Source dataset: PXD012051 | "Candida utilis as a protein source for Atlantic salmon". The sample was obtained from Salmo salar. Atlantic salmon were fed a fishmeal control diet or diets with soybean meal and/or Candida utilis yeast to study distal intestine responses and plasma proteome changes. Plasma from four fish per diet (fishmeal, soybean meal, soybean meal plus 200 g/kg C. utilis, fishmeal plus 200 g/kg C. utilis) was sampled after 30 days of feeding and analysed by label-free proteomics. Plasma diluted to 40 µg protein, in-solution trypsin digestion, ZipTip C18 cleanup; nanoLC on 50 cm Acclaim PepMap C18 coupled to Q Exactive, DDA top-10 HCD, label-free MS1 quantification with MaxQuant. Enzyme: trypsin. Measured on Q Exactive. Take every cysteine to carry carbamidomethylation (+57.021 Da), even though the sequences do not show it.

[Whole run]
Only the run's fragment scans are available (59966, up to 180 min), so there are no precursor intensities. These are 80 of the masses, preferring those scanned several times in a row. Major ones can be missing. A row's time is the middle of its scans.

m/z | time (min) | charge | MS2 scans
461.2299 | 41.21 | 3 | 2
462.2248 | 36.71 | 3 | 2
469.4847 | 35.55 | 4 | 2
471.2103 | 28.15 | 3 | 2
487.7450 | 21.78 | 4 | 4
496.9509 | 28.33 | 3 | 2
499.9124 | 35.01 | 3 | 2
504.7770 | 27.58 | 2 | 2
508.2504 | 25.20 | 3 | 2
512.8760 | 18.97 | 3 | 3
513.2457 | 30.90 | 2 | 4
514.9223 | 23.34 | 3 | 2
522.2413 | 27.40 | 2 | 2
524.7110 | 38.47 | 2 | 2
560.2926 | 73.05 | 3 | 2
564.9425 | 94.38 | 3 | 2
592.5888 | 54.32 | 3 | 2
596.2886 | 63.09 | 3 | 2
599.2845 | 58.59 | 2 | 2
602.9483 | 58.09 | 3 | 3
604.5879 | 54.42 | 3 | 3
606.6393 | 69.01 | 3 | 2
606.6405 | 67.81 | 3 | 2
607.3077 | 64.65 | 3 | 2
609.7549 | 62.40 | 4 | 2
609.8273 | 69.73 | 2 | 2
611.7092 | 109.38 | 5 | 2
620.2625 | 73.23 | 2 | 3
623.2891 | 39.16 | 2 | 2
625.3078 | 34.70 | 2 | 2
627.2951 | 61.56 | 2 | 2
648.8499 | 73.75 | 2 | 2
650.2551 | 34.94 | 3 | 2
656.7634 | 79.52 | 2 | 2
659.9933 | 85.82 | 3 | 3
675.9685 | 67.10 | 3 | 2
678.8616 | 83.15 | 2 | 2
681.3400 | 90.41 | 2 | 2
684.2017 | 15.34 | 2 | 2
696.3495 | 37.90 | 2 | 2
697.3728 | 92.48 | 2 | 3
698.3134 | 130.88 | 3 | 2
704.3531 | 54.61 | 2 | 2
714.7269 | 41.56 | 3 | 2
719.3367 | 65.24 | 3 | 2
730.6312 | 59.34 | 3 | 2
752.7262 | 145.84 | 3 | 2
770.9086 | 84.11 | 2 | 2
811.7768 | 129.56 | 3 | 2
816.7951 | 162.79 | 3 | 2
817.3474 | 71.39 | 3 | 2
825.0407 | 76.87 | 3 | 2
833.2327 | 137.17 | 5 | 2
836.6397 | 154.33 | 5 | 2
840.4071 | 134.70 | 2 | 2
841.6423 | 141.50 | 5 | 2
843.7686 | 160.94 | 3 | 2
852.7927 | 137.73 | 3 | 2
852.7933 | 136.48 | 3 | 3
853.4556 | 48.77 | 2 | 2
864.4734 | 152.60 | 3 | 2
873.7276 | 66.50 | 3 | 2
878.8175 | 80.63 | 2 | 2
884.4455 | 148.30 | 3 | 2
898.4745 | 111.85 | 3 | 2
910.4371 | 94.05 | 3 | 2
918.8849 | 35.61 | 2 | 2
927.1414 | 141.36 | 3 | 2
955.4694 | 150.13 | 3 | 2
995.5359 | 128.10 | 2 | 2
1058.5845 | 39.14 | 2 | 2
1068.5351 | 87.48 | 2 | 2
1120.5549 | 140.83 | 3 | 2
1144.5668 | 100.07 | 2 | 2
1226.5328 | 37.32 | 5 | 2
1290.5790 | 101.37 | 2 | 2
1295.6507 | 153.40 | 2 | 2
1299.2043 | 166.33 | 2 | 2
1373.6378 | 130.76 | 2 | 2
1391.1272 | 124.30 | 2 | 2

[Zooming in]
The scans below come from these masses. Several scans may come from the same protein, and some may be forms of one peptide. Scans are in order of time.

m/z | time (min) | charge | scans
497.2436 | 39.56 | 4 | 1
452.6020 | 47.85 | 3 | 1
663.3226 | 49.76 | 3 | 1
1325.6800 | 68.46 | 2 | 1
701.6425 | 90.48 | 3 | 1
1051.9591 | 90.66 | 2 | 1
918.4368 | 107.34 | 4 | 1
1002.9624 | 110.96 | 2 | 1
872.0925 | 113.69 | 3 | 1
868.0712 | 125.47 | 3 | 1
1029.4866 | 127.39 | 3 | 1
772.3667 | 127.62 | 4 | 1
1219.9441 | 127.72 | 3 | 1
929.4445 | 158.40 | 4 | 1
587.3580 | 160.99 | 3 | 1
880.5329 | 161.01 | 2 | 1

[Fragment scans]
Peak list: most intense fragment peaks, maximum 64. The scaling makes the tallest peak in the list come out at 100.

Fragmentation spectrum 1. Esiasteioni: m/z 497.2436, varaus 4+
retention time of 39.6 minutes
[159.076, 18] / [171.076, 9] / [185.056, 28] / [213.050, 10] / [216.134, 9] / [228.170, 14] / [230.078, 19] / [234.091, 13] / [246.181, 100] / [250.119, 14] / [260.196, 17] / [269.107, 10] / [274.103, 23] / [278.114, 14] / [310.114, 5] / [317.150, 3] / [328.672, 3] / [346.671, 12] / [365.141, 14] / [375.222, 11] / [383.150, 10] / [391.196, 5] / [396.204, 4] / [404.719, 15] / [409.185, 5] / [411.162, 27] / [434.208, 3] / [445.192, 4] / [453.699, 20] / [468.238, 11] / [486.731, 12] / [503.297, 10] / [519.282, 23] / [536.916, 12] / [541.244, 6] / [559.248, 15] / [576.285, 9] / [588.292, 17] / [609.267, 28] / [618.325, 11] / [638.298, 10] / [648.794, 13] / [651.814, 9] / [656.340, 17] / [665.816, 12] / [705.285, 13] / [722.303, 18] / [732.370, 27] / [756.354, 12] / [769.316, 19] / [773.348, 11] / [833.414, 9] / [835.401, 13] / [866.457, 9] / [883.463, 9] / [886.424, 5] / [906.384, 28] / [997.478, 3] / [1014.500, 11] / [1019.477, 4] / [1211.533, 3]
Best candidate: DNSKNYIHMNIHSADVK [0.99]
Ions assigned:
[159.076, 18] [n/a] / [171.076, 9] [n/a] / [185.056, 28] [n/a] / [213.050, 10] [b2-NH3] / [216.134, 9] [n/a] / [228.170, 14] [y2-H2O] / [230.078, 19] [b2] / [234.091, 13] [n/a] / [246.181, 100] [y2] / [250.119, 14] [n/a] / [260.196, 17] [n/a] / [269.107, 10] [n/a] / [274.103, 23] [SAD internal] / [278.114, 14] [n/a] / [310.114, 5] [n/a] / [317.150, 3] [n/a] / [328.672, 3] [y6++] / [346.671, 12] [n/a] / [365.141, 14] [n/a] / [375.222, 11] [n/a] / [383.150, 10] [HMN internal] / [391.196, 5] [NYI internal] / [396.204, 4] [n/a] / [404.719, 15] [n/a] / [409.185, 5] [n/a] / [411.162, 27] [HSAD internal] / [434.208, 3] [n/a] / [445.192, 4] [n/a] / [453.699, 20] [n/a] / [468.238, 11] [n/a] / [486.731, 12] [b8++] / [503.297, 10] [n/a] / [519.282, 23] [y5] / [536.916, 12] [n/a] / [541.244, 6] [n/a] / [559.248, 15] [b5] / [576.285, 9] [y10++] / [588.292, 17] [n/a] / [609.267, 28] [b10++] / [618.325, 11] [n/a] / [638.298, 10] [n/a] / [648.794, 13] [n/a] / [651.814, 9] [n/a] / [656.340, 17] [y6] / [665.816, 12] [b11++] / [705.285, 13] [b6-NH3] / [722.303, 18] [b6] / [732.370, 27] [n/a] / [756.354, 12] [n/a] / [769.316, 19] [n/a] / [773.348, 11] [n/a] / [833.414, 9] [n/a] / [835.401, 13] [b7] / [866.457, 9] [n/a] / [883.463, 9] [y8] / [886.424, 5] [n/a] / [906.384, 28] [n/a] / [997.478, 3] [y9-NH3] / [1014.500, 11] [y9] / [1019.477, 4] [n/a] / [1211.533, 3] [n/a]

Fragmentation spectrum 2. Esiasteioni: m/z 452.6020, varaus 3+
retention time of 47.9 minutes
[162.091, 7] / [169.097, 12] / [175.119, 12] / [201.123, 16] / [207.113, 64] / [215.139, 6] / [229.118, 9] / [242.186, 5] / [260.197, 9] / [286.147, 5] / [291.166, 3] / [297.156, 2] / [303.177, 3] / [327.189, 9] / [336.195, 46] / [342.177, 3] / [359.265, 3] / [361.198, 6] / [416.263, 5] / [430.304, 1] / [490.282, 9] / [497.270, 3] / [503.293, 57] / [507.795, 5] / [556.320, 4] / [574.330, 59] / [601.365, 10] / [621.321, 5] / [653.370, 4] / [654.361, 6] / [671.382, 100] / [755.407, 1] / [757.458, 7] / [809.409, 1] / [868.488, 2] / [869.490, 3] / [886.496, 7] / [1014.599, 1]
Best candidate: VELKEGVGNAVLK [0.90]
Ions assigned:
[162.091, 7] [n/a] / [169.097, 12] [n/a] / [175.119, 12] [n/a] / [201.123, 16] [a2] / [207.113, 64] [n/a] / [215.139, 6] [n/a] / [229.118, 9] [b2] / [242.186, 5] [y2-H2O] / [260.197, 9] [y2] / [286.147, 5] [n/a] / [291.166, 3] [b5-H2O++] / [297.156, 2] [n/a] / [303.177, 3] [n/a] / [327.189, 9] [n/a] / [336.195, 46] [n/a] / [342.177, 3] [n/a] / [359.265, 3] [y3] / [361.198, 6] [n/a] / [416.263, 5] [n/a] / [430.304, 1] [y4] / [490.282, 9] [n/a] / [497.270, 3] [n/a] / [503.293, 57] [n/a] / [507.795, 5] [y10++] / [556.320, 4] [n/a] / [574.330, 59] [n/a] / [601.365, 10] [y6] / [621.321, 5] [n/a] / [653.370, 4] [n/a] / [654.361, 6] [n/a] / [671.382, 100] [n/a] / [755.407, 1] [n/a] / [757.458, 7] [y8] / [809.409, 1] [n/a] / [868.488, 2] [y9-H2O] / [869.490, 3] [y9-H2O iso1] / [886.496, 7] [y9] / [1014.599, 1] [y10]
Probable co-eluting peptide: SFPASLQR/2 at m/z 453.24, with 175.119 [y1]; 303.177 [y2]; 416.263 [y3]; 503.293 [y4]; 574.330 [y5]; 671.382 [y6]

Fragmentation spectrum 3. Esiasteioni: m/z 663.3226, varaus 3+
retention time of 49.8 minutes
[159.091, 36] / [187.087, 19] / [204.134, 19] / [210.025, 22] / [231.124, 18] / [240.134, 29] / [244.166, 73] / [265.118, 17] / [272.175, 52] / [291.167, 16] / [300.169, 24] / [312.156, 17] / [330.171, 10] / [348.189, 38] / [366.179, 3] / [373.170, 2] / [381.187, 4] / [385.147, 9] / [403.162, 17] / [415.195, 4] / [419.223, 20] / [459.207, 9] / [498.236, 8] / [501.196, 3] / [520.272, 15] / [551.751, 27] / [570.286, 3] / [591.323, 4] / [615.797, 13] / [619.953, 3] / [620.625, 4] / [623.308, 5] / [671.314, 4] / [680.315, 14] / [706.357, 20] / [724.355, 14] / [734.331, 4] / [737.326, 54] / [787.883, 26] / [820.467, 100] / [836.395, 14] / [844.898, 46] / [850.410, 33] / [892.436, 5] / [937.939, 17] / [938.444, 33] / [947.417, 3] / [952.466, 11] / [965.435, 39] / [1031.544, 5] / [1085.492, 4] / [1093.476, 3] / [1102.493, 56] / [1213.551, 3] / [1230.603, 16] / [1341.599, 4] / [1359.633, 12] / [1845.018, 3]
Best candidate: IWDTIEKHDIGCTAGSGK [0.99]
Ions assigned:
[159.091, 36] [W immonium] / [187.087, 19] [n/a] / [204.134, 19] [y2] / [210.025, 22] [n/a] / [231.124, 18] [n/a] / [240.134, 29] [n/a] / [244.166, 73] [n/a] / [265.118, 17] [n/a] / [272.175, 52] [a2] / [291.167, 16] [y3] / [300.169, 24] [b2] / [312.156, 17] [n/a] / [330.171, 10] [n/a] / [348.189, 38] [y4] / [366.179, 3] [HDI internal] / [373.170, 2] [n/a] / [381.187, 4] [KHD internal] / [385.147, 9] [n/a] / [403.162, 17] [WDT internal] / [415.195, 4] [b3] / [419.223, 20] [y5] / [459.207, 9] [DTIE internal] / [498.236, 8] [b4-H2O] / [501.196, 3] [n/a] / [520.272, 15] [y6] / [551.751, 27] [y11++] / [570.286, 3] [n/a] / [591.323, 4] [n/a] / [615.797, 13] [y12++] / [619.953, 3] [n/a] / [620.625, 4] [n/a] / [623.308, 5] [n/a] / [671.314, 4] [y13-H2O++] / [680.315, 14] [n/a] / [706.357, 20] [n/a] / [724.355, 14] [n/a] / [734.331, 4] [n/a] / [737.326, 54] [y8] / [787.883, 26] [n/a] / [820.467, 100] [n/a] / [836.395, 14] [n/a] / [844.898, 46] [y16++] / [850.410, 33] [y9] / [892.436, 5] [n/a] / [937.939, 17] [y17++] / [938.444, 33] [y17++ iso1] / [947.417, 3] [y10-H2O] / [952.466, 11] [n/a] / [965.435, 39] [y10] / [1031.544, 5] [n/a] / [1085.492, 4] [n/a] / [1093.476, 3] [n/a] / [1102.493, 56] [y11] / [1213.551, 3] [y12-NH3] / [1230.603, 16] [n/a] / [1341.599, 4] [n/a] / [1359.633, 12] [y13] / [1845.018, 3] [n/a]

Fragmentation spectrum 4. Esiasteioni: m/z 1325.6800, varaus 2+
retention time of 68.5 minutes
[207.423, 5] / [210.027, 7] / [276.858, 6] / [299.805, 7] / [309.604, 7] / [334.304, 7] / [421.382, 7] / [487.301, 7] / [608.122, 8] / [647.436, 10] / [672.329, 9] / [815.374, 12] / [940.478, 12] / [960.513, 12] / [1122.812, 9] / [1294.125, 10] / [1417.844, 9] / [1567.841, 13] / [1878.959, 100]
Best candidate: SGALTNQVPNTPASTHISVTGEQLAR isolated at M+1 [0.55]
Ions assigned:
[207.423, 5] [n/a] / [210.027, 7] [n/a] / [276.858, 6] [n/a] / [299.805, 7] [n/a] / [309.604, 7] [n/a] / [334.304, 7] [n/a] / [421.382, 7] [n/a] / [487.301, 7] [y4] / [608.122, 8] [n/a] / [647.436, 10] [n/a] / [672.329, 9] [b7] / [815.374, 12] [n/a] / [940.478, 12] [n/a] / [960.513, 12] [y9] / [1122.812, 9] [n/a] / [1294.125, 10] [n/a] / [1417.844, 9] [n/a] / [1567.841, 13] [n/a] / [1878.959, 100] [y18]

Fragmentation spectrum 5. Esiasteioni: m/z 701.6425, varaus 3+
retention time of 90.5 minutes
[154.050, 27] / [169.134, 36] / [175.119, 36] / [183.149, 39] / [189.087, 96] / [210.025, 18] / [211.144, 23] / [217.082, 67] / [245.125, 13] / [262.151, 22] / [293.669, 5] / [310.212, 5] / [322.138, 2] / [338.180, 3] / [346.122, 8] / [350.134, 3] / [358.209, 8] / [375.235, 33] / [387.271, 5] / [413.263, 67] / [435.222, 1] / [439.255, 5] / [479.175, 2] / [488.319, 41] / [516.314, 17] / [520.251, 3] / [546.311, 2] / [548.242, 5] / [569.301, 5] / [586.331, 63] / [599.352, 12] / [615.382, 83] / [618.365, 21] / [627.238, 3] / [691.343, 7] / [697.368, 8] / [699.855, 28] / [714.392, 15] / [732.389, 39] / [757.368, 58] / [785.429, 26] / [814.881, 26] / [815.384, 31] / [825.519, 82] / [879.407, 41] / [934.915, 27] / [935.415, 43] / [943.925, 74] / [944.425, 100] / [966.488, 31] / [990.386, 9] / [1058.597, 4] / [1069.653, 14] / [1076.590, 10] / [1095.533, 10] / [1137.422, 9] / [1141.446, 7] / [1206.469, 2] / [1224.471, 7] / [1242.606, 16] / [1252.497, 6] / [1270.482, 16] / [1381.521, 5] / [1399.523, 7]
Best candidate: SEEEDDRFESFDEIISR [0.99]
Ions assigned:
[154.050, 27] [n/a] / [169.134, 36] [n/a] / [175.119, 36] [y1] / [183.149, 39] [n/a] / [189.087, 96] [a2] / [210.025, 18] [n/a] / [211.144, 23] [n/a] / [217.082, 67] [b2] / [245.125, 13] [y2-NH3] / [262.151, 22] [y2] / [293.669, 5] [n/a] / [310.212, 5] [n/a] / [322.138, 2] [n/a] / [338.180, 3] [n/a] / [346.122, 8] [b3] / [350.134, 3] [SFD internal] / [358.209, 8] [y3-NH3] / [375.235, 33] [y3] / [387.271, 5] [n/a] / [413.263, 67] [n/a] / [435.222, 1] [n/a] / [439.255, 5] [n/a] / [479.175, 2] [ESFD internal] / [488.319, 41] [y4] / [516.314, 17] [n/a] / [520.251, 3] [RFES internal] / [546.311, 2] [n/a] / [548.242, 5] [DRFE internal] / [569.301, 5] [n/a] / [586.331, 63] [n/a] / [599.352, 12] [y5-H2O] / [615.382, 83] [n/a] / [618.365, 21] [n/a] / [627.238, 3] [n/a] / [691.343, 7] [y11-NH3++] / [697.368, 8] [n/a] / [699.855, 28] [y11++] / [714.392, 15] [n/a] / [732.389, 39] [y6] / [757.368, 58] [y12++] / [785.429, 26] [n/a] / [814.881, 26] [y13++] / [815.384, 31] [y13++ iso1] / [825.519, 82] [n/a] / [879.407, 41] [y14++] / [934.915, 27] [y15-H2O++] / [935.415, 43] [y15-NH3++] / [943.925, 74] [y15++] / [944.425, 100] [y15++ iso1] / [966.488, 31] [y8] / [990.386, 9] [b8-H2O] / [1058.597, 4] [n/a] / [1069.653, 14] [n/a] / [1076.590, 10] [n/a] / [1095.533, 10] [y9] / [1137.422, 9] [n/a] / [1141.446, 7] [n/a] / [1206.469, 2] [n/a] / [1224.471, 7] [b10] / [1242.606, 16] [y10] / [1252.497, 6] [n/a] / [1270.482, 16] [n/a] / [1381.521, 5] [n/a] / [1399.523, 7] [n/a]

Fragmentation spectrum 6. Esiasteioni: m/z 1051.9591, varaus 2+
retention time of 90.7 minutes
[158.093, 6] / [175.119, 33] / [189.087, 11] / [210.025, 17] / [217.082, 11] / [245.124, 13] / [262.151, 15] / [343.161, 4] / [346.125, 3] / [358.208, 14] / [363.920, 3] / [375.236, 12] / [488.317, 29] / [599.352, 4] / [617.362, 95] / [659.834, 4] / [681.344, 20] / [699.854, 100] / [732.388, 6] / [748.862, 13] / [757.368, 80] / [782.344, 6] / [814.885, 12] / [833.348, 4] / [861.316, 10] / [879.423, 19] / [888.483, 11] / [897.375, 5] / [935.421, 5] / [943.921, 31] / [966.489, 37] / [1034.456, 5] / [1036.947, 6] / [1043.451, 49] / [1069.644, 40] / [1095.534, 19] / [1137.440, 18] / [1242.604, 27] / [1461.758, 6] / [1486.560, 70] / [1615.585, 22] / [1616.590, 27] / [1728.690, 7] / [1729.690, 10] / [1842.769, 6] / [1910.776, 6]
The same neutral mass as scan 5, in a different charge state and at about the same time. The peaks in common include that scan's y6, y8, y9, y10, y11++, y12++, y13++ and y15++.
Best candidate: SEEEDDRFESFDEIISR [0.99]
Ions assigned:
[158.093, 6] [y1-NH3] / [175.119, 33] [y1] / [189.087, 11] [a2] / [210.025, 17] [n/a] / [217.082, 11] [b2] / [245.124, 13] [y2-NH3] / [262.151, 15] [y2] / [343.161, 4] [n/a] / [346.125, 3] [b3] / [358.208, 14] [y3-NH3] / [363.920, 3] [n/a] / [375.236, 12] [y3] / [488.317, 29] [y4] / [599.352, 4] [y5-H2O] / [617.362, 95] [y5] / [659.834, 4] [n/a] / [681.344, 20] [n/a] / [699.854, 100] [y11++] / [732.388, 6] [y6] / [748.862, 13] [y12-NH3++] / [757.368, 80] [y12++] / [782.344, 6] [n/a] / [814.885, 12] [y13++] / [833.348, 4] [n/a] / [861.316, 10] [b7] / [879.423, 19] [n/a] / [888.483, 11] [n/a] / [897.375, 5] [n/a] / [935.421, 5] [n/a] / [943.921, 31] [y15++] / [966.489, 37] [y8] / [1034.456, 5] [n/a] / [1036.947, 6] [n/a] / [1043.451, 49] [p-NH3++] / [1069.644, 40] [n/a] / [1095.534, 19] [y9] / [1137.440, 18] [b9] / [1242.604, 27] [y10] / [1461.758, 6] [n/a] / [1486.560, 70] [b12] / [1615.585, 22] [n/a] / [1616.590, 27] [n/a] / [1728.690, 7] [b14] / [1729.690, 10] [b14 iso1] / [1842.769, 6] [n/a] / [1910.776, 6] [b16-H2O]

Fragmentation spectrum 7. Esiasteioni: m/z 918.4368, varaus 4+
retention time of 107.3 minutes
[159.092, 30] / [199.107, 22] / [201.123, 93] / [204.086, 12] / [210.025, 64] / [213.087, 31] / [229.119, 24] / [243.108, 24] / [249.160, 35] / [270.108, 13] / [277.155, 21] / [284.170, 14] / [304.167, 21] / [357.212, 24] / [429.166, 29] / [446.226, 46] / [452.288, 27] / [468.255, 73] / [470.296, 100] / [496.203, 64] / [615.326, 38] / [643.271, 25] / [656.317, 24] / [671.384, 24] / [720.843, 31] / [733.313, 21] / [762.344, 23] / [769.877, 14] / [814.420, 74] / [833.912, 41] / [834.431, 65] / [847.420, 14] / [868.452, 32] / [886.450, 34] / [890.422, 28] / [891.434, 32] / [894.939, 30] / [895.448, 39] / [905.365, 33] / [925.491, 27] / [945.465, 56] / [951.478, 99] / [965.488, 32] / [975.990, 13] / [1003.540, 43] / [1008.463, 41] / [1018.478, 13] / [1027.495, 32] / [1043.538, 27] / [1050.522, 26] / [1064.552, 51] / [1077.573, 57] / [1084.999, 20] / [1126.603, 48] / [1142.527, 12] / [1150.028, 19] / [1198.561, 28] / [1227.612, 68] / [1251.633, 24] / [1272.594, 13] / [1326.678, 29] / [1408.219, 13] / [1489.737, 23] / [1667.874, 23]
Best candidate: DIKIPEGPDFFDEDYTGNQYVYLHAQFPSHK [0.99]
Ions assigned:
[159.092, 30] [n/a] / [199.107, 22] [n/a] / [201.123, 93] [a2] / [204.086, 12] [n/a] / [210.025, 64] [n/a] / [213.087, 31] [n/a] / [229.119, 24] [b2] / [243.108, 24] [n/a] / [249.160, 35] [n/a] / [270.108, 13] [GPD internal] / [277.155, 21] [n/a] / [284.170, 14] [y2] / [304.167, 21] [n/a] / [357.212, 24] [b3] / [429.166, 29] [n/a] / [446.226, 46] [n/a] / [452.288, 27] [b4-H2O] / [468.255, 73] [y4] / [470.296, 100] [b4] / [496.203, 64] [PEGPD internal] / [615.326, 38] [y5] / [643.271, 25] [PEGPDF internal] / [656.317, 24] [n/a] / [671.384, 24] [n/a] / [720.843, 31] [n/a] / [733.313, 21] [n/a] / [762.344, 23] [n/a] / [769.877, 14] [n/a] / [814.420, 74] [y7] / [833.912, 41] [n/a] / [834.431, 65] [n/a] / [847.420, 14] [n/a] / [868.452, 32] [n/a] / [886.450, 34] [n/a] / [890.422, 28] [n/a] / [891.434, 32] [n/a] / [894.939, 30] [y15++] / [895.448, 39] [y15++ iso1] / [905.365, 33] [n/a] / [925.491, 27] [n/a] / [945.465, 56] [y16++] / [951.478, 99] [y8] / [965.488, 32] [b9] / [975.990, 13] [n/a] / [1003.540, 43] [n/a] / [1008.463, 41] [n/a] / [1018.478, 13] [y17-NH3++] / [1027.495, 32] [n/a] / [1043.538, 27] [n/a] / [1050.522, 26] [n/a] / [1064.552, 51] [y9] / [1077.573, 57] [n/a] / [1084.999, 20] [n/a] / [1126.603, 48] [n/a] / [1142.527, 12] [n/a] / [1150.028, 19] [n/a] / [1198.561, 28] [n/a] / [1227.612, 68] [y10] / [1251.633, 24] [n/a] / [1272.594, 13] [n/a] / [1326.678, 29] [y11] / [1408.219, 13] [n/a] / [1489.737, 23] [y12] / [1667.874, 23] [n/a]

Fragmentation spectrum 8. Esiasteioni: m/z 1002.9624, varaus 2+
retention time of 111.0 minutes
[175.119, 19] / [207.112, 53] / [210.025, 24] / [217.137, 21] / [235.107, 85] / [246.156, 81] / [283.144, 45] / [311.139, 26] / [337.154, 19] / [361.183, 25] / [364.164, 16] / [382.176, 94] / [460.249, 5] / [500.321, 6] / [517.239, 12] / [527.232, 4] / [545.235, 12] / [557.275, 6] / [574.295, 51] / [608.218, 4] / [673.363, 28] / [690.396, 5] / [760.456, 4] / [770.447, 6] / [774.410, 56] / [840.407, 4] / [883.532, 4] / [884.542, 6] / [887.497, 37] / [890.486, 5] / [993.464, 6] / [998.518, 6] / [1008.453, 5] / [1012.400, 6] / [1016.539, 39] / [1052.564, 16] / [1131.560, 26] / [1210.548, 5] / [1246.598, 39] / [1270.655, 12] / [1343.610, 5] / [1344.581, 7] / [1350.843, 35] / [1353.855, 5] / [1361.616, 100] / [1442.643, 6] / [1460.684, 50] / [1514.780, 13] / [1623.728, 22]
Best candidate: SFFYVDDDELTVNVDAR [0.99]
Ions assigned:
[175.119, 19] [y1] / [207.112, 53] [a2] / [210.025, 24] [n/a] / [217.137, 21] [n/a] / [235.107, 85] [b2] / [246.156, 81] [y2] / [283.144, 45] [FY-CO internal] / [311.139, 26] [FY internal] / [337.154, 19] [n/a] / [361.183, 25] [y3] / [364.164, 16] [b3-H2O] / [382.176, 94] [b3] / [460.249, 5] [y4] / [500.321, 6] [n/a] / [517.239, 12] [n/a] / [527.232, 4] [b4-H2O] / [545.235, 12] [b4] / [557.275, 6] [y5-NH3] / [574.295, 51] [y5] / [608.218, 4] [n/a] / [673.363, 28] [y6] / [690.396, 5] [n/a] / [760.456, 4] [n/a] / [770.447, 6] [n/a] / [774.410, 56] [y7] / [840.407, 4] [n/a] / [883.532, 4] [n/a] / [884.542, 6] [n/a] / [887.497, 37] [y8] / [890.486, 5] [n/a] / [993.464, 6] [n/a] / [998.518, 6] [y9-H2O] / [1008.453, 5] [n/a] / [1012.400, 6] [n/a] / [1016.539, 39] [y9] / [1052.564, 16] [n/a] / [1131.560, 26] [y10] / [1210.548, 5] [n/a] / [1246.598, 39] [y11] / [1270.655, 12] [n/a] / [1343.610, 5] [y12-H2O] / [1344.581, 7] [y12-NH3] / [1350.843, 35] [n/a] / [1353.855, 5] [n/a] / [1361.616, 100] [y12] / [1442.643, 6] [n/a] / [1460.684, 50] [y13] / [1514.780, 13] [n/a] / [1623.728, 22] [y14]

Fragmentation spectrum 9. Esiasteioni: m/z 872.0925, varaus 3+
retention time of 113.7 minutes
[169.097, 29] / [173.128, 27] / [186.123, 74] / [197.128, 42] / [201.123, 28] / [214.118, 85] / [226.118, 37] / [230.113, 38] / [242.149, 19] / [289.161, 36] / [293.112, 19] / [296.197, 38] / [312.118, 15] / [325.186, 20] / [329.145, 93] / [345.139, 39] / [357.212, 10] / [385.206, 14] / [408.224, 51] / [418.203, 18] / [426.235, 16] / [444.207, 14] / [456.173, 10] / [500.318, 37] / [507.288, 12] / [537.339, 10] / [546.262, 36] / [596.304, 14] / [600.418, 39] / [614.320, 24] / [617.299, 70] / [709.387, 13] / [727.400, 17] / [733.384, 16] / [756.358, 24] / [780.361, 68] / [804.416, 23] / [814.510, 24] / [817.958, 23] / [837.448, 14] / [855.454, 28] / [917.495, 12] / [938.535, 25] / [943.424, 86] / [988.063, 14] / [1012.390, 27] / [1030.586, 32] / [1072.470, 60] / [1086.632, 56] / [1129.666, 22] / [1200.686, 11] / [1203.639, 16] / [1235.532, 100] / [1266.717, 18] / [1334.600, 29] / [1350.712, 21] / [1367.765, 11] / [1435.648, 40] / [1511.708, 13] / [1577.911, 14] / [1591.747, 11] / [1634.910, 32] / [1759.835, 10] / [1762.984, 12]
Best candidate: TQDVGLLQPAGVTVYEYYAQENR [0.90]
Ions assigned:
[169.097, 29] [n/a] / [173.128, 27] [n/a] / [186.123, 74] [n/a] / [197.128, 42] [n/a] / [201.123, 28] [n/a] / [214.118, 85] [n/a] / [226.118, 37] [PAG internal] / [230.113, 38] [b2] / [242.149, 19] [n/a] / [289.161, 36] [y2] / [293.112, 19] [n/a] / [296.197, 38] [n/a] / [312.118, 15] [n/a] / [325.186, 20] [PAGV internal] / [329.145, 93] [AQE internal] / [345.139, 39] [b3] / [357.212, 10] [GVTV internal] / [385.206, 14] [DVGL internal] / [408.224, 51] [n/a] / [418.203, 18] [y3] / [426.235, 16] [PAGVT internal] / [444.207, 14] [b4] / [456.173, 10] [YEY internal] / [500.318, 37] [n/a] / [507.288, 12] [n/a] / [537.339, 10] [n/a] / [546.262, 36] [y4] / [596.304, 14] [b6-H2O] / [600.418, 39] [n/a] / [614.320, 24] [b6] / [617.299, 70] [y5] / [709.387, 13] [b7-H2O] / [727.400, 17] [b7] / [733.384, 16] [n/a] / [756.358, 24] [n/a] / [780.361, 68] [y6] / [804.416, 23] [n/a] / [814.510, 24] [n/a] / [817.958, 23] [n/a] / [837.448, 14] [b8-H2O] / [855.454, 28] [b8] / [917.495, 12] [n/a] / [938.535, 25] [n/a] / [943.424, 86] [y7] / [988.063, 14] [n/a] / [1012.390, 27] [n/a] / [1030.586, 32] [n/a] / [1072.470, 60] [y8] / [1086.632, 56] [n/a] / [1129.666, 22] [n/a] / [1200.686, 11] [n/a] / [1203.639, 16] [n/a] / [1235.532, 100] [y9] / [1266.717, 18] [n/a] / [1334.600, 29] [y10] / [1350.712, 21] [n/a] / [1367.765, 11] [n/a] / [1435.648, 40] [y11] / [1511.708, 13] [n/a] / [1577.911, 14] [n/a] / [1591.747, 11] [y13] / [1634.910, 32] [n/a] / [1759.835, 10] [y15] / [1762.984, 12] [n/a]

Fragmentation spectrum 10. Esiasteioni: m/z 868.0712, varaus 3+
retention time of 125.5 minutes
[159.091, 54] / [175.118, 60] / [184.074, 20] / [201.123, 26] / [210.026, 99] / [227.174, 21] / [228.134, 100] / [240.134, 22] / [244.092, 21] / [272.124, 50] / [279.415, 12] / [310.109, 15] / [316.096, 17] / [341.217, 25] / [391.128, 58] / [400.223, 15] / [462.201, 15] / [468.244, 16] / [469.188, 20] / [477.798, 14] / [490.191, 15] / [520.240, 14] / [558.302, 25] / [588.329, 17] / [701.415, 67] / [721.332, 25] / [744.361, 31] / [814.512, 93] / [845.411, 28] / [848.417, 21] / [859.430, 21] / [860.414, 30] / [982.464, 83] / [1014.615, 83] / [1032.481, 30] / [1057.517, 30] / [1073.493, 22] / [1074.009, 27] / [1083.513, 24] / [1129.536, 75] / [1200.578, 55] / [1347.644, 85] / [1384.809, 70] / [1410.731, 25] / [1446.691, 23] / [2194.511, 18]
Best candidate: DSMGVFYDAGLVFAFHTGEGTPQR [0.99]
Ions assigned:
[159.091, 54] [n/a] / [175.118, 60] [y1] / [184.074, 20] [n/a] / [201.123, 26] [n/a] / [210.026, 99] [n/a] / [227.174, 21] [n/a] / [228.134, 100] [n/a] / [240.134, 22] [n/a] / [244.092, 21] [DAG internal] / [272.124, 50] [n/a] / [279.415, 12] [n/a] / [310.109, 15] [n/a] / [316.096, 17] [b3-H2O] / [341.217, 25] [AGLV internal] / [391.128, 58] [b4] / [400.223, 15] [y3] / [462.201, 15] [a5] / [468.244, 16] [n/a] / [469.188, 20] [n/a] / [477.798, 14] [n/a] / [490.191, 15] [b5] / [520.240, 14] [n/a] / [558.302, 25] [y5] / [588.329, 17] [n/a] / [701.415, 67] [n/a] / [721.332, 25] [n/a] / [744.361, 31] [y7] / [814.512, 93] [n/a] / [845.411, 28] [y8] / [848.417, 21] [n/a] / [859.430, 21] [n/a] / [860.414, 30] [n/a] / [982.464, 83] [y9] / [1014.615, 83] [n/a] / [1032.481, 30] [n/a] / [1057.517, 30] [n/a] / [1073.493, 22] [n/a] / [1074.009, 27] [n/a] / [1083.513, 24] [n/a] / [1129.536, 75] [y10] / [1200.578, 55] [y11] / [1347.644, 85] [y12] / [1384.809, 70] [n/a] / [1410.731, 25] [n/a] / [1446.691, 23] [y13] / [2194.511, 18] [n/a]

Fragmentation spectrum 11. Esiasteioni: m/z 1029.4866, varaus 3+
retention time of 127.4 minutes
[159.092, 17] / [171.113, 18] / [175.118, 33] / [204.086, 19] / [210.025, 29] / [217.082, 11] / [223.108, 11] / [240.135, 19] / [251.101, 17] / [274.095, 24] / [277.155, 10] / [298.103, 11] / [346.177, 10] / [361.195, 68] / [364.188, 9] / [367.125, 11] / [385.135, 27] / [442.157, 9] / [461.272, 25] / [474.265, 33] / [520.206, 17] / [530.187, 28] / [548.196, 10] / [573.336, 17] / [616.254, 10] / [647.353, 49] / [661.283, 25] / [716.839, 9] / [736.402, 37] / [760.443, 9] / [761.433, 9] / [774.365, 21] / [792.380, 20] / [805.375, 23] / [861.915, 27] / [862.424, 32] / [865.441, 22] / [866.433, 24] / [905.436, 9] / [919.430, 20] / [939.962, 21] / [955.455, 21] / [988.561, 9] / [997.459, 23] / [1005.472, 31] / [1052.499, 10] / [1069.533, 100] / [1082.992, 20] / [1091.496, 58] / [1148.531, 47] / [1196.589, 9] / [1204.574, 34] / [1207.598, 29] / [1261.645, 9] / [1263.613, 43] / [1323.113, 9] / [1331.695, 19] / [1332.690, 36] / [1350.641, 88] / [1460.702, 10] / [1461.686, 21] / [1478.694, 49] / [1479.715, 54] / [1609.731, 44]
Best candidate: EGESYLLIGDTADLMQSGHGFEYVLGER [0.99]
Ions assigned:
[159.092, 17] [n/a] / [171.113, 18] [IG internal] / [175.118, 33] [y1] / [204.086, 19] [n/a] / [210.025, 29] [n/a] / [217.082, 11] [ES internal] / [223.108, 11] [SY-CO internal] / [240.135, 19] [n/a] / [251.101, 17] [SY internal] / [274.095, 24] [n/a] / [277.155, 10] [YL internal] / [298.103, 11] [b3-H2O] / [346.177, 10] [SYL-H2O internal] / [361.195, 68] [n/a] / [364.188, 9] [SYL internal] / [367.125, 11] [n/a] / [385.135, 27] [b4-H2O] / [442.157, 9] [n/a] / [461.272, 25] [n/a] / [474.265, 33] [y4] / [520.206, 17] [n/a] / [530.187, 28] [n/a] / [548.196, 10] [b5-H2O] / [573.336, 17] [y5] / [616.254, 10] [n/a] / [647.353, 49] [n/a] / [661.283, 25] [b6-H2O] / [716.839, 9] [n/a] / [736.402, 37] [y6] / [760.443, 9] [n/a] / [761.433, 9] [n/a] / [774.365, 21] [b7-H2O] / [792.380, 20] [b7] / [805.375, 23] [y14++] / [861.915, 27] [y15++] / [862.424, 32] [y15++ iso1] / [865.441, 22] [y7] / [866.433, 24] [n/a] / [905.436, 9] [n/a] / [919.430, 20] [y16++] / [939.962, 21] [n/a] / [955.455, 21] [n/a] / [988.561, 9] [n/a] / [997.459, 23] [n/a] / [1005.472, 31] [y18++] / [1052.499, 10] [y9-NH3] / [1069.533, 100] [y9] / [1082.992, 20] [y20-NH3++] / [1091.496, 58] [y20++] / [1148.531, 47] [n/a] / [1196.589, 9] [n/a] / [1204.574, 34] [y22++] / [1207.598, 29] [n/a] / [1261.645, 9] [n/a] / [1263.613, 43] [y11] / [1323.113, 9] [n/a] / [1331.695, 19] [n/a] / [1332.690, 36] [n/a] / [1350.641, 88] [y12] / [1460.702, 10] [y13-H2O] / [1461.686, 21] [y13-NH3] / [1478.694, 49] [y13] / [1479.715, 54] [n/a] / [1609.731, 44] [y14]

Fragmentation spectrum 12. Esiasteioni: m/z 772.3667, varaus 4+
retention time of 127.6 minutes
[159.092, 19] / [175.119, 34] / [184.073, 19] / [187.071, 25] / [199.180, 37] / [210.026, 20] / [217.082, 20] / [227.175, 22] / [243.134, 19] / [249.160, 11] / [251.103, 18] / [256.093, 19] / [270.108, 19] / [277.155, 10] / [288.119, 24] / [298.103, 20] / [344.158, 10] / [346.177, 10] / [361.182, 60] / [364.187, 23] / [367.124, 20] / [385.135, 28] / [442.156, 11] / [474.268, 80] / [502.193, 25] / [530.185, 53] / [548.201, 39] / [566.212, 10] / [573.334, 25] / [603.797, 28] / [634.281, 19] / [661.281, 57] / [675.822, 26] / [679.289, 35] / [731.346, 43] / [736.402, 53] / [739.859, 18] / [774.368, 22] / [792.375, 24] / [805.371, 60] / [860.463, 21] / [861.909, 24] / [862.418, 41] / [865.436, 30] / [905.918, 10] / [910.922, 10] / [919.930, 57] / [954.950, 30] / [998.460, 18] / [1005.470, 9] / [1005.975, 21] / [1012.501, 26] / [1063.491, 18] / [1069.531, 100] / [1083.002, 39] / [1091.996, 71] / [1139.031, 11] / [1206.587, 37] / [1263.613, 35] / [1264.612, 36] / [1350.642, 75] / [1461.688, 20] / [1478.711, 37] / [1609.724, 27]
The same neutral mass as scan 11, in a different charge state and at about the same time. Shared peaks include scan 11's y9, y11, y12, y13, y14, y14++, y15++ and y18++.
Best candidate: EGESYLLIGDTADLMQSGHGFEYVLGER [0.99]
Ions assigned:
[159.092, 19] [n/a] / [175.119, 34] [y1] / [184.073, 19] [n/a] / [187.071, 25] [b2] / [199.180, 37] [LL-CO internal] / [210.026, 20] [n/a] / [217.082, 20] [ES internal] / [227.175, 22] [LL internal] / [243.134, 19] [n/a] / [249.160, 11] [YL-CO internal] / [251.103, 18] [SY internal] / [256.093, 19] [n/a] / [270.108, 19] [n/a] / [277.155, 10] [YL internal] / [288.119, 24] [a3] / [298.103, 20] [b3-H2O] / [344.158, 10] [y3-NH3] / [346.177, 10] [SYL-H2O internal] / [361.182, 60] [y3] / [364.187, 23] [SYL internal] / [367.124, 20] [n/a] / [385.135, 28] [b4-H2O] / [442.156, 11] [n/a] / [474.268, 80] [y4] / [502.193, 25] [n/a] / [530.185, 53] [n/a] / [548.201, 39] [b5-H2O] / [566.212, 10] [b5] / [573.334, 25] [y5] / [603.797, 28] [y10++] / [634.281, 19] [n/a] / [661.281, 57] [b6-H2O] / [675.822, 26] [y12++] / [679.289, 35] [b6] / [731.346, 43] [y13-NH3++] / [736.402, 53] [y6] / [739.859, 18] [y13++] / [774.368, 22] [b7-H2O] / [792.375, 24] [b7] / [805.371, 60] [y14++] / [860.463, 21] [n/a] / [861.909, 24] [y15++] / [862.418, 41] [y15++ iso1] / [865.436, 30] [y7] / [905.918, 10] [n/a] / [910.922, 10] [y16-NH3++] / [919.930, 57] [n/a] / [954.950, 30] [y17++] / [998.460, 18] [n/a] / [1005.470, 9] [y18++] / [1005.975, 21] [y18++ iso1] / [1012.501, 26] [y8] / [1063.491, 18] [n/a] / [1069.531, 100] [y9] / [1083.002, 39] [n/a] / [1091.996, 71] [n/a] / [1139.031, 11] [y21-H2O++] / [1206.587, 37] [y10] / [1263.613, 35] [y11] / [1264.612, 36] [y11 iso1] / [1350.642, 75] [y12] / [1461.688, 20] [y13-NH3] / [1478.711, 37] [y13] / [1609.724, 27] [y14]

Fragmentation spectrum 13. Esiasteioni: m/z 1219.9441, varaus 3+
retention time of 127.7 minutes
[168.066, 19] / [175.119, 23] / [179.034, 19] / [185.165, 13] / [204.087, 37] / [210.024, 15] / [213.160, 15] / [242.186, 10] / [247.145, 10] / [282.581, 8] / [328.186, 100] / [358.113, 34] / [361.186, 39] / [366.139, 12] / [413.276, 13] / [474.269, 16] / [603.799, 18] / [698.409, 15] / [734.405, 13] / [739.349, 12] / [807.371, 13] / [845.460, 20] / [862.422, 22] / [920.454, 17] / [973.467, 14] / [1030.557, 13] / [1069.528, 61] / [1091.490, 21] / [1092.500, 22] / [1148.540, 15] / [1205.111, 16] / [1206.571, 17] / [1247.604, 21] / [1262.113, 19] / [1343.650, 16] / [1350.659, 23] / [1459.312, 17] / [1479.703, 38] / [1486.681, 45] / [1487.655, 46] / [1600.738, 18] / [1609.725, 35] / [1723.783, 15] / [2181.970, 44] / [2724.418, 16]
Best candidate: VLDLKEGESYLLIGDTADLMQSGHGFEYVLGER isolated at M+3 [0.90]
Ions assigned:
[168.066, 19] [n/a] / [175.119, 23] [y1] / [179.034, 19] [n/a] / [185.165, 13] [a2] / [204.087, 37] [n/a] / [210.024, 15] [n/a] / [213.160, 15] [b2] / [242.186, 10] [LK internal] / [247.145, 10] [n/a] / [282.581, 8] [n/a] / [328.186, 100] [b3] / [358.113, 34] [n/a] / [361.186, 39] [y3] / [366.139, 12] [n/a] / [413.276, 13] [n/a] / [474.269, 16] [y4] / [603.799, 18] [y10++] / [698.409, 15] [b6] / [734.405, 13] [n/a] / [739.349, 12] [n/a] / [807.371, 13] [n/a] / [845.460, 20] [n/a] / [862.422, 22] [n/a] / [920.454, 17] [n/a] / [973.467, 14] [n/a] / [1030.557, 13] [n/a] / [1069.528, 61] [y9] / [1091.490, 21] [y20++] / [1092.500, 22] [n/a] / [1148.540, 15] [n/a] / [1205.111, 16] [n/a] / [1206.571, 17] [y10] / [1247.604, 21] [n/a] / [1262.113, 19] [n/a] / [1343.650, 16] [n/a] / [1350.659, 23] [y12] / [1459.312, 17] [n/a] / [1479.703, 38] [n/a] / [1486.681, 45] [n/a] / [1487.655, 46] [n/a] / [1600.738, 18] [n/a] / [1609.725, 35] [y14] / [1723.783, 15] [n/a] / [2181.970, 44] [y20] / [2724.418, 16] [n/a]

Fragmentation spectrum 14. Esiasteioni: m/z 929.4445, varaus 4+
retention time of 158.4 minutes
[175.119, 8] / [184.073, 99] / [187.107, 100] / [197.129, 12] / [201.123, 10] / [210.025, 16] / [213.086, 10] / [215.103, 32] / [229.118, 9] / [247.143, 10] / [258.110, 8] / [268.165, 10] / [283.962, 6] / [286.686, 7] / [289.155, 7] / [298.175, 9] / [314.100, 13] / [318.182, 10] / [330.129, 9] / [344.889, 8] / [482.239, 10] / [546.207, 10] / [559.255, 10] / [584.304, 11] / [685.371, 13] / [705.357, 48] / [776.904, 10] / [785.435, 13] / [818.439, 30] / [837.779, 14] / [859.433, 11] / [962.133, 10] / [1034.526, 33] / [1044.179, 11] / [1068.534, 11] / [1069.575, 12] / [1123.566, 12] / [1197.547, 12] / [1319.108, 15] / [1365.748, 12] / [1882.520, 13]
Best candidate: DVDDTLTAFVLIAM[+15.9949]QEAHTFCN[+0.9840]GISELPDSMKK isolated at M+1 [0.50]; or DVDDTLTAFVLIAM[+15.9949]QEAHTFCNGISELPDSMKK isolated at M+2 [0.35]
The extra dalton could be deamidation or an isotope peak.
Ions assigned (first sequence):
[175.119, 8] [n/a] / [184.073, 99] [n/a] / [187.107, 100] [a2] / [197.129, 12] [n/a] / [201.123, 10] [IS internal] / [210.025, 16] [n/a] / [213.086, 10] [PD internal] / [215.103, 32] [b2] / [229.118, 9] [n/a] / [247.143, 10] [y4++] / [258.110, 8] [QE internal] / [268.165, 10] [n/a] / [283.962, 6] [n/a] / [286.686, 7] [n/a] / [289.155, 7] [n/a] / [298.175, 9] [n/a] / [314.100, 13] [n/a] / [318.182, 10] [AFV internal] / [330.129, 9] [b3] / [344.889, 8] [n/a] / [482.239, 10] [n/a] / [546.207, 10] [b5] / [559.255, 10] [PDSMK internal] / [584.304, 11] [n/a] / [685.371, 13] [n/a] / [705.357, 48] [y6] / [776.904, 10] [n/a] / [785.435, 13] [n/a] / [818.439, 30] [y7] / [837.779, 14] [n/a] / [859.433, 11] [n/a] / [962.133, 10] [n/a] / [1034.526, 33] [y9] / [1044.179, 11] [n/a] / [1068.534, 11] [n/a] / [1069.575, 12] [n/a] / [1123.566, 12] [n/a] / [1197.547, 12] [y21-NH3++] / [1319.108, 15] [y23++] / [1365.748, 12] [n/a] / [1882.520, 13] [n/a]

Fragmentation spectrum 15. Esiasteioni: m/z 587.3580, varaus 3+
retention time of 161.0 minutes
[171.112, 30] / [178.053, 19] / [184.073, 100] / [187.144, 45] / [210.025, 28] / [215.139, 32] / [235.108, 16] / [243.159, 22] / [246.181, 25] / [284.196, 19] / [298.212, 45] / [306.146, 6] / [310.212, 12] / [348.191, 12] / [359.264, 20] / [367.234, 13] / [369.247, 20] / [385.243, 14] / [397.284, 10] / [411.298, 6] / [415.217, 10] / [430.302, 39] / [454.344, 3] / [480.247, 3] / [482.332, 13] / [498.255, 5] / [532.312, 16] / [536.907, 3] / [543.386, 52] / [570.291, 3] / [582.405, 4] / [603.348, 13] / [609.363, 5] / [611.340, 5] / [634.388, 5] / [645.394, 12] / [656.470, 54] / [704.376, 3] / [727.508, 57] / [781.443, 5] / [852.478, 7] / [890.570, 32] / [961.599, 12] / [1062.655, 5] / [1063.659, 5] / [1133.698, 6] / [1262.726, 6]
Best candidate: GLLTLEATAYALLALVK [0.99]
Ions assigned:
[171.112, 30] [b2] / [178.053, 19] [n/a] / [184.073, 100] [n/a] / [187.144, 45] [LT-CO internal] / [210.025, 28] [n/a] / [215.139, 32] [LT internal] / [235.108, 16] [AY internal] / [243.159, 22] [n/a] / [246.181, 25] [y2] / [284.196, 19] [b3] / [298.212, 45] [ALL internal] / [306.146, 6] [AYA internal] / [310.212, 12] [n/a] / [348.191, 12] [YAL internal] / [359.264, 20] [y3] / [367.234, 13] [b4-H2O] / [369.247, 20] [ALLA internal] / [385.243, 14] [b4] / [397.284, 10] [n/a] / [411.298, 6] [LLAL internal] / [415.217, 10] [TLEA internal] / [430.302, 39] [y4] / [454.344, 3] [n/a] / [480.247, 3] [n/a] / [482.332, 13] [n/a] / [498.255, 5] [n/a] / [532.312, 16] [n/a] / [536.907, 3] [n/a] / [543.386, 52] [y5] / [570.291, 3] [n/a] / [582.405, 4] [n/a] / [603.348, 13] [n/a] / [609.363, 5] [b6-H2O] / [611.340, 5] [n/a] / [634.388, 5] [n/a] / [645.394, 12] [n/a] / [656.470, 54] [y6] / [704.376, 3] [n/a] / [727.508, 57] [y7] / [781.443, 5] [b8-H2O] / [852.478, 7] [b9-H2O] / [890.570, 32] [y8] / [961.599, 12] [y9] / [1062.655, 5] [y10] / [1063.659, 5] [y10 iso1] / [1133.698, 6] [y11] / [1262.726, 6] [y12]

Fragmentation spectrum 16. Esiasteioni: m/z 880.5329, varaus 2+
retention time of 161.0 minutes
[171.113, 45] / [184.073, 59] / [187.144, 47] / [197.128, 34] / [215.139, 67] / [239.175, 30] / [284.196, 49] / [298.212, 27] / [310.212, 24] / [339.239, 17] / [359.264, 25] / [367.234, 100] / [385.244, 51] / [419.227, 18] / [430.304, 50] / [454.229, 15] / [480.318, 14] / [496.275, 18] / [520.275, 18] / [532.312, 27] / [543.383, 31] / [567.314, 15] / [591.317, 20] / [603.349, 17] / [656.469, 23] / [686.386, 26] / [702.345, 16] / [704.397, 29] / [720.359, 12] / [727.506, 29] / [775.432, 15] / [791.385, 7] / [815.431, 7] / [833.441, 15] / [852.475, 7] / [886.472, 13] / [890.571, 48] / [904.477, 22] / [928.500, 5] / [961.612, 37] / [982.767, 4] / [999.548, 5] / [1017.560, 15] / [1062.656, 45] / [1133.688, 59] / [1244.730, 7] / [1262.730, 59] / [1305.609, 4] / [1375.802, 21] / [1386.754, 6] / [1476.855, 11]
Same neutral mass as scan 15, at another charge and at about the same time. The peaks in common include scan 15's y5, y6, y7, y8, y9, y10, y11 and y12.
Best candidate: GLLTLEATAYALLALVK [0.99]
Ions assigned:
[171.113, 45] [b2] / [184.073, 59] [n/a] / [187.144, 47] [LT-CO internal] / [197.128, 34] [LT-H2O internal] / [215.139, 67] [LT internal] / [239.175, 30] [n/a] / [284.196, 49] [b3] / [298.212, 27] [ALL internal] / [310.212, 24] [n/a] / [339.239, 17] [n/a] / [359.264, 25] [y3] / [367.234, 100] [b4-H2O] / [385.244, 51] [b4] / [419.227, 18] [AYAL internal] / [430.304, 50] [y4] / [454.229, 15] [n/a] / [480.318, 14] [b5-H2O] / [496.275, 18] [n/a] / [520.275, 18] [n/a] / [532.312, 27] [n/a] / [543.383, 31] [y5] / [567.314, 15] [n/a] / [591.317, 20] [n/a] / [603.349, 17] [n/a] / [656.469, 23] [y6] / [686.386, 26] [n/a] / [702.345, 16] [n/a] / [704.397, 29] [n/a] / [720.359, 12] [n/a] / [727.506, 29] [y7] / [775.432, 15] [n/a] / [791.385, 7] [n/a] / [815.431, 7] [n/a] / [833.441, 15] [n/a] / [852.475, 7] [b9-H2O] / [886.472, 13] [n/a] / [890.571, 48] [y8] / [904.477, 22] [n/a] / [928.500, 5] [n/a] / [961.612, 37] [y9] / [982.767, 4] [n/a] / [999.548, 5] [n/a] / [1017.560, 15] [n/a] / [1062.656, 45] [y10] / [1133.688, 59] [y11] / [1244.730, 7] [y12-H2O] / [1262.730, 59] [y12] / [1305.609, 4] [n/a] / [1375.802, 21] [y13] / [1386.754, 6] [n/a] / [1476.855, 11] [y14]

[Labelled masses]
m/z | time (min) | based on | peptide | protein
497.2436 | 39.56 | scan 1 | DNSKNYIHMNIHSADVK | LOW QUALITY PROTEIN: complement C3 (A0A1S3PMF1)
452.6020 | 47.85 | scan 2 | VELKEGVGNAVLK | LOW QUALITY PROTEIN: complement C3 (A0A1S3PMF1)
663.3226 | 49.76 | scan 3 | IWDTIEKHDIGCTAGSGK | LOW QUALITY PROTEIN: complement C3 (A0A1S3PMF1)
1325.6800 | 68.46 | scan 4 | SGALTNQVPNTPASTHISVTGEQLAR isolated at M+1 (uncertain) | LOW QUALITY PROTEIN: complement C3 (A0A1S3PMF1), if the peptide is right
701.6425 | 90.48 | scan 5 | SEEEDDRFESFDEIISR | LOW QUALITY PROTEIN: complement C3 (A0A1S3PMF1)
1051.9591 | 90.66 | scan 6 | SEEEDDRFESFDEIISR | LOW QUALITY PROTEIN: complement C3 (A0A1S3PMF1)
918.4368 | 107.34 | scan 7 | DIKIPEGPDFFDEDYTGNQYVYLHAQFPSHK | LOW QUALITY PROTEIN: complement C3 (A0A1S3PMF1)
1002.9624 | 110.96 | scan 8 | SFFYVDDDELTVNVDAR | LOW QUALITY PROTEIN: complement C3 (A0A1S3PMF1)
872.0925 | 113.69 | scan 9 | TQDVGLLQPAGVTVYEYYAQENR | LOW QUALITY PROTEIN: complement C3 (A0A1S3PMF1)
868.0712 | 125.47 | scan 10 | DSMGVFYDAGLVFAFHTGEGTPQR | LOW QUALITY PROTEIN: complement C3 (A0A1S3PMF1)
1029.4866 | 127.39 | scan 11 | EGESYLLIGDTADLMQSGHGFEYVLGER | LOW QUALITY PROTEIN: complement C3 (A0A1S3PMF1)
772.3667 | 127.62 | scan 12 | EGESYLLIGDTADLMQSGHGFEYVLGER | LOW QUALITY PROTEIN: complement C3 (A0A1S3PMF1)
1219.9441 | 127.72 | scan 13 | VLDLKEGESYLLIGDTADLMQSGHGFEYVLGER isolated at M+3 | LOW QUALITY PROTEIN: complement C3 (A0A1S3PMF1)
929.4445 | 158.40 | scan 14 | DVDDTLTAFVLIAM[+15.9949]QEAHTFCN[+0.9840]GISELPDSMKK isolated at M+1 (uncertain) | LOW QUALITY PROTEIN: complement C3 (A0A1S3PMF1)
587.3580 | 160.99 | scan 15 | GLLTLEATAYALLALVK | LOW QUALITY PROTEIN: complement C3 (A0A1S3PMF1)
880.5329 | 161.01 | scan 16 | GLLTLEATAYALLALVK | LOW QUALITY PROTEIN: complement C3 (A0A1S3PMF1)

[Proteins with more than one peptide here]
- Scans 1, 2, 3, 5, 6, 7, 8, 9, 10, 11, 12, 13, 14, 15 and 16: 12 peptides of LOW QUALITY PROTEIN: complement C3 (LOC106586139, A0A1S3PMF1). These scans cover residues 87-117, 240-256, 289-301, 447-463, 608-649, 737-753, 1123-1155, 1213-1229, 1452-1474 and 1578-1610 of its 1649 residues. Scan 4 may belong here too.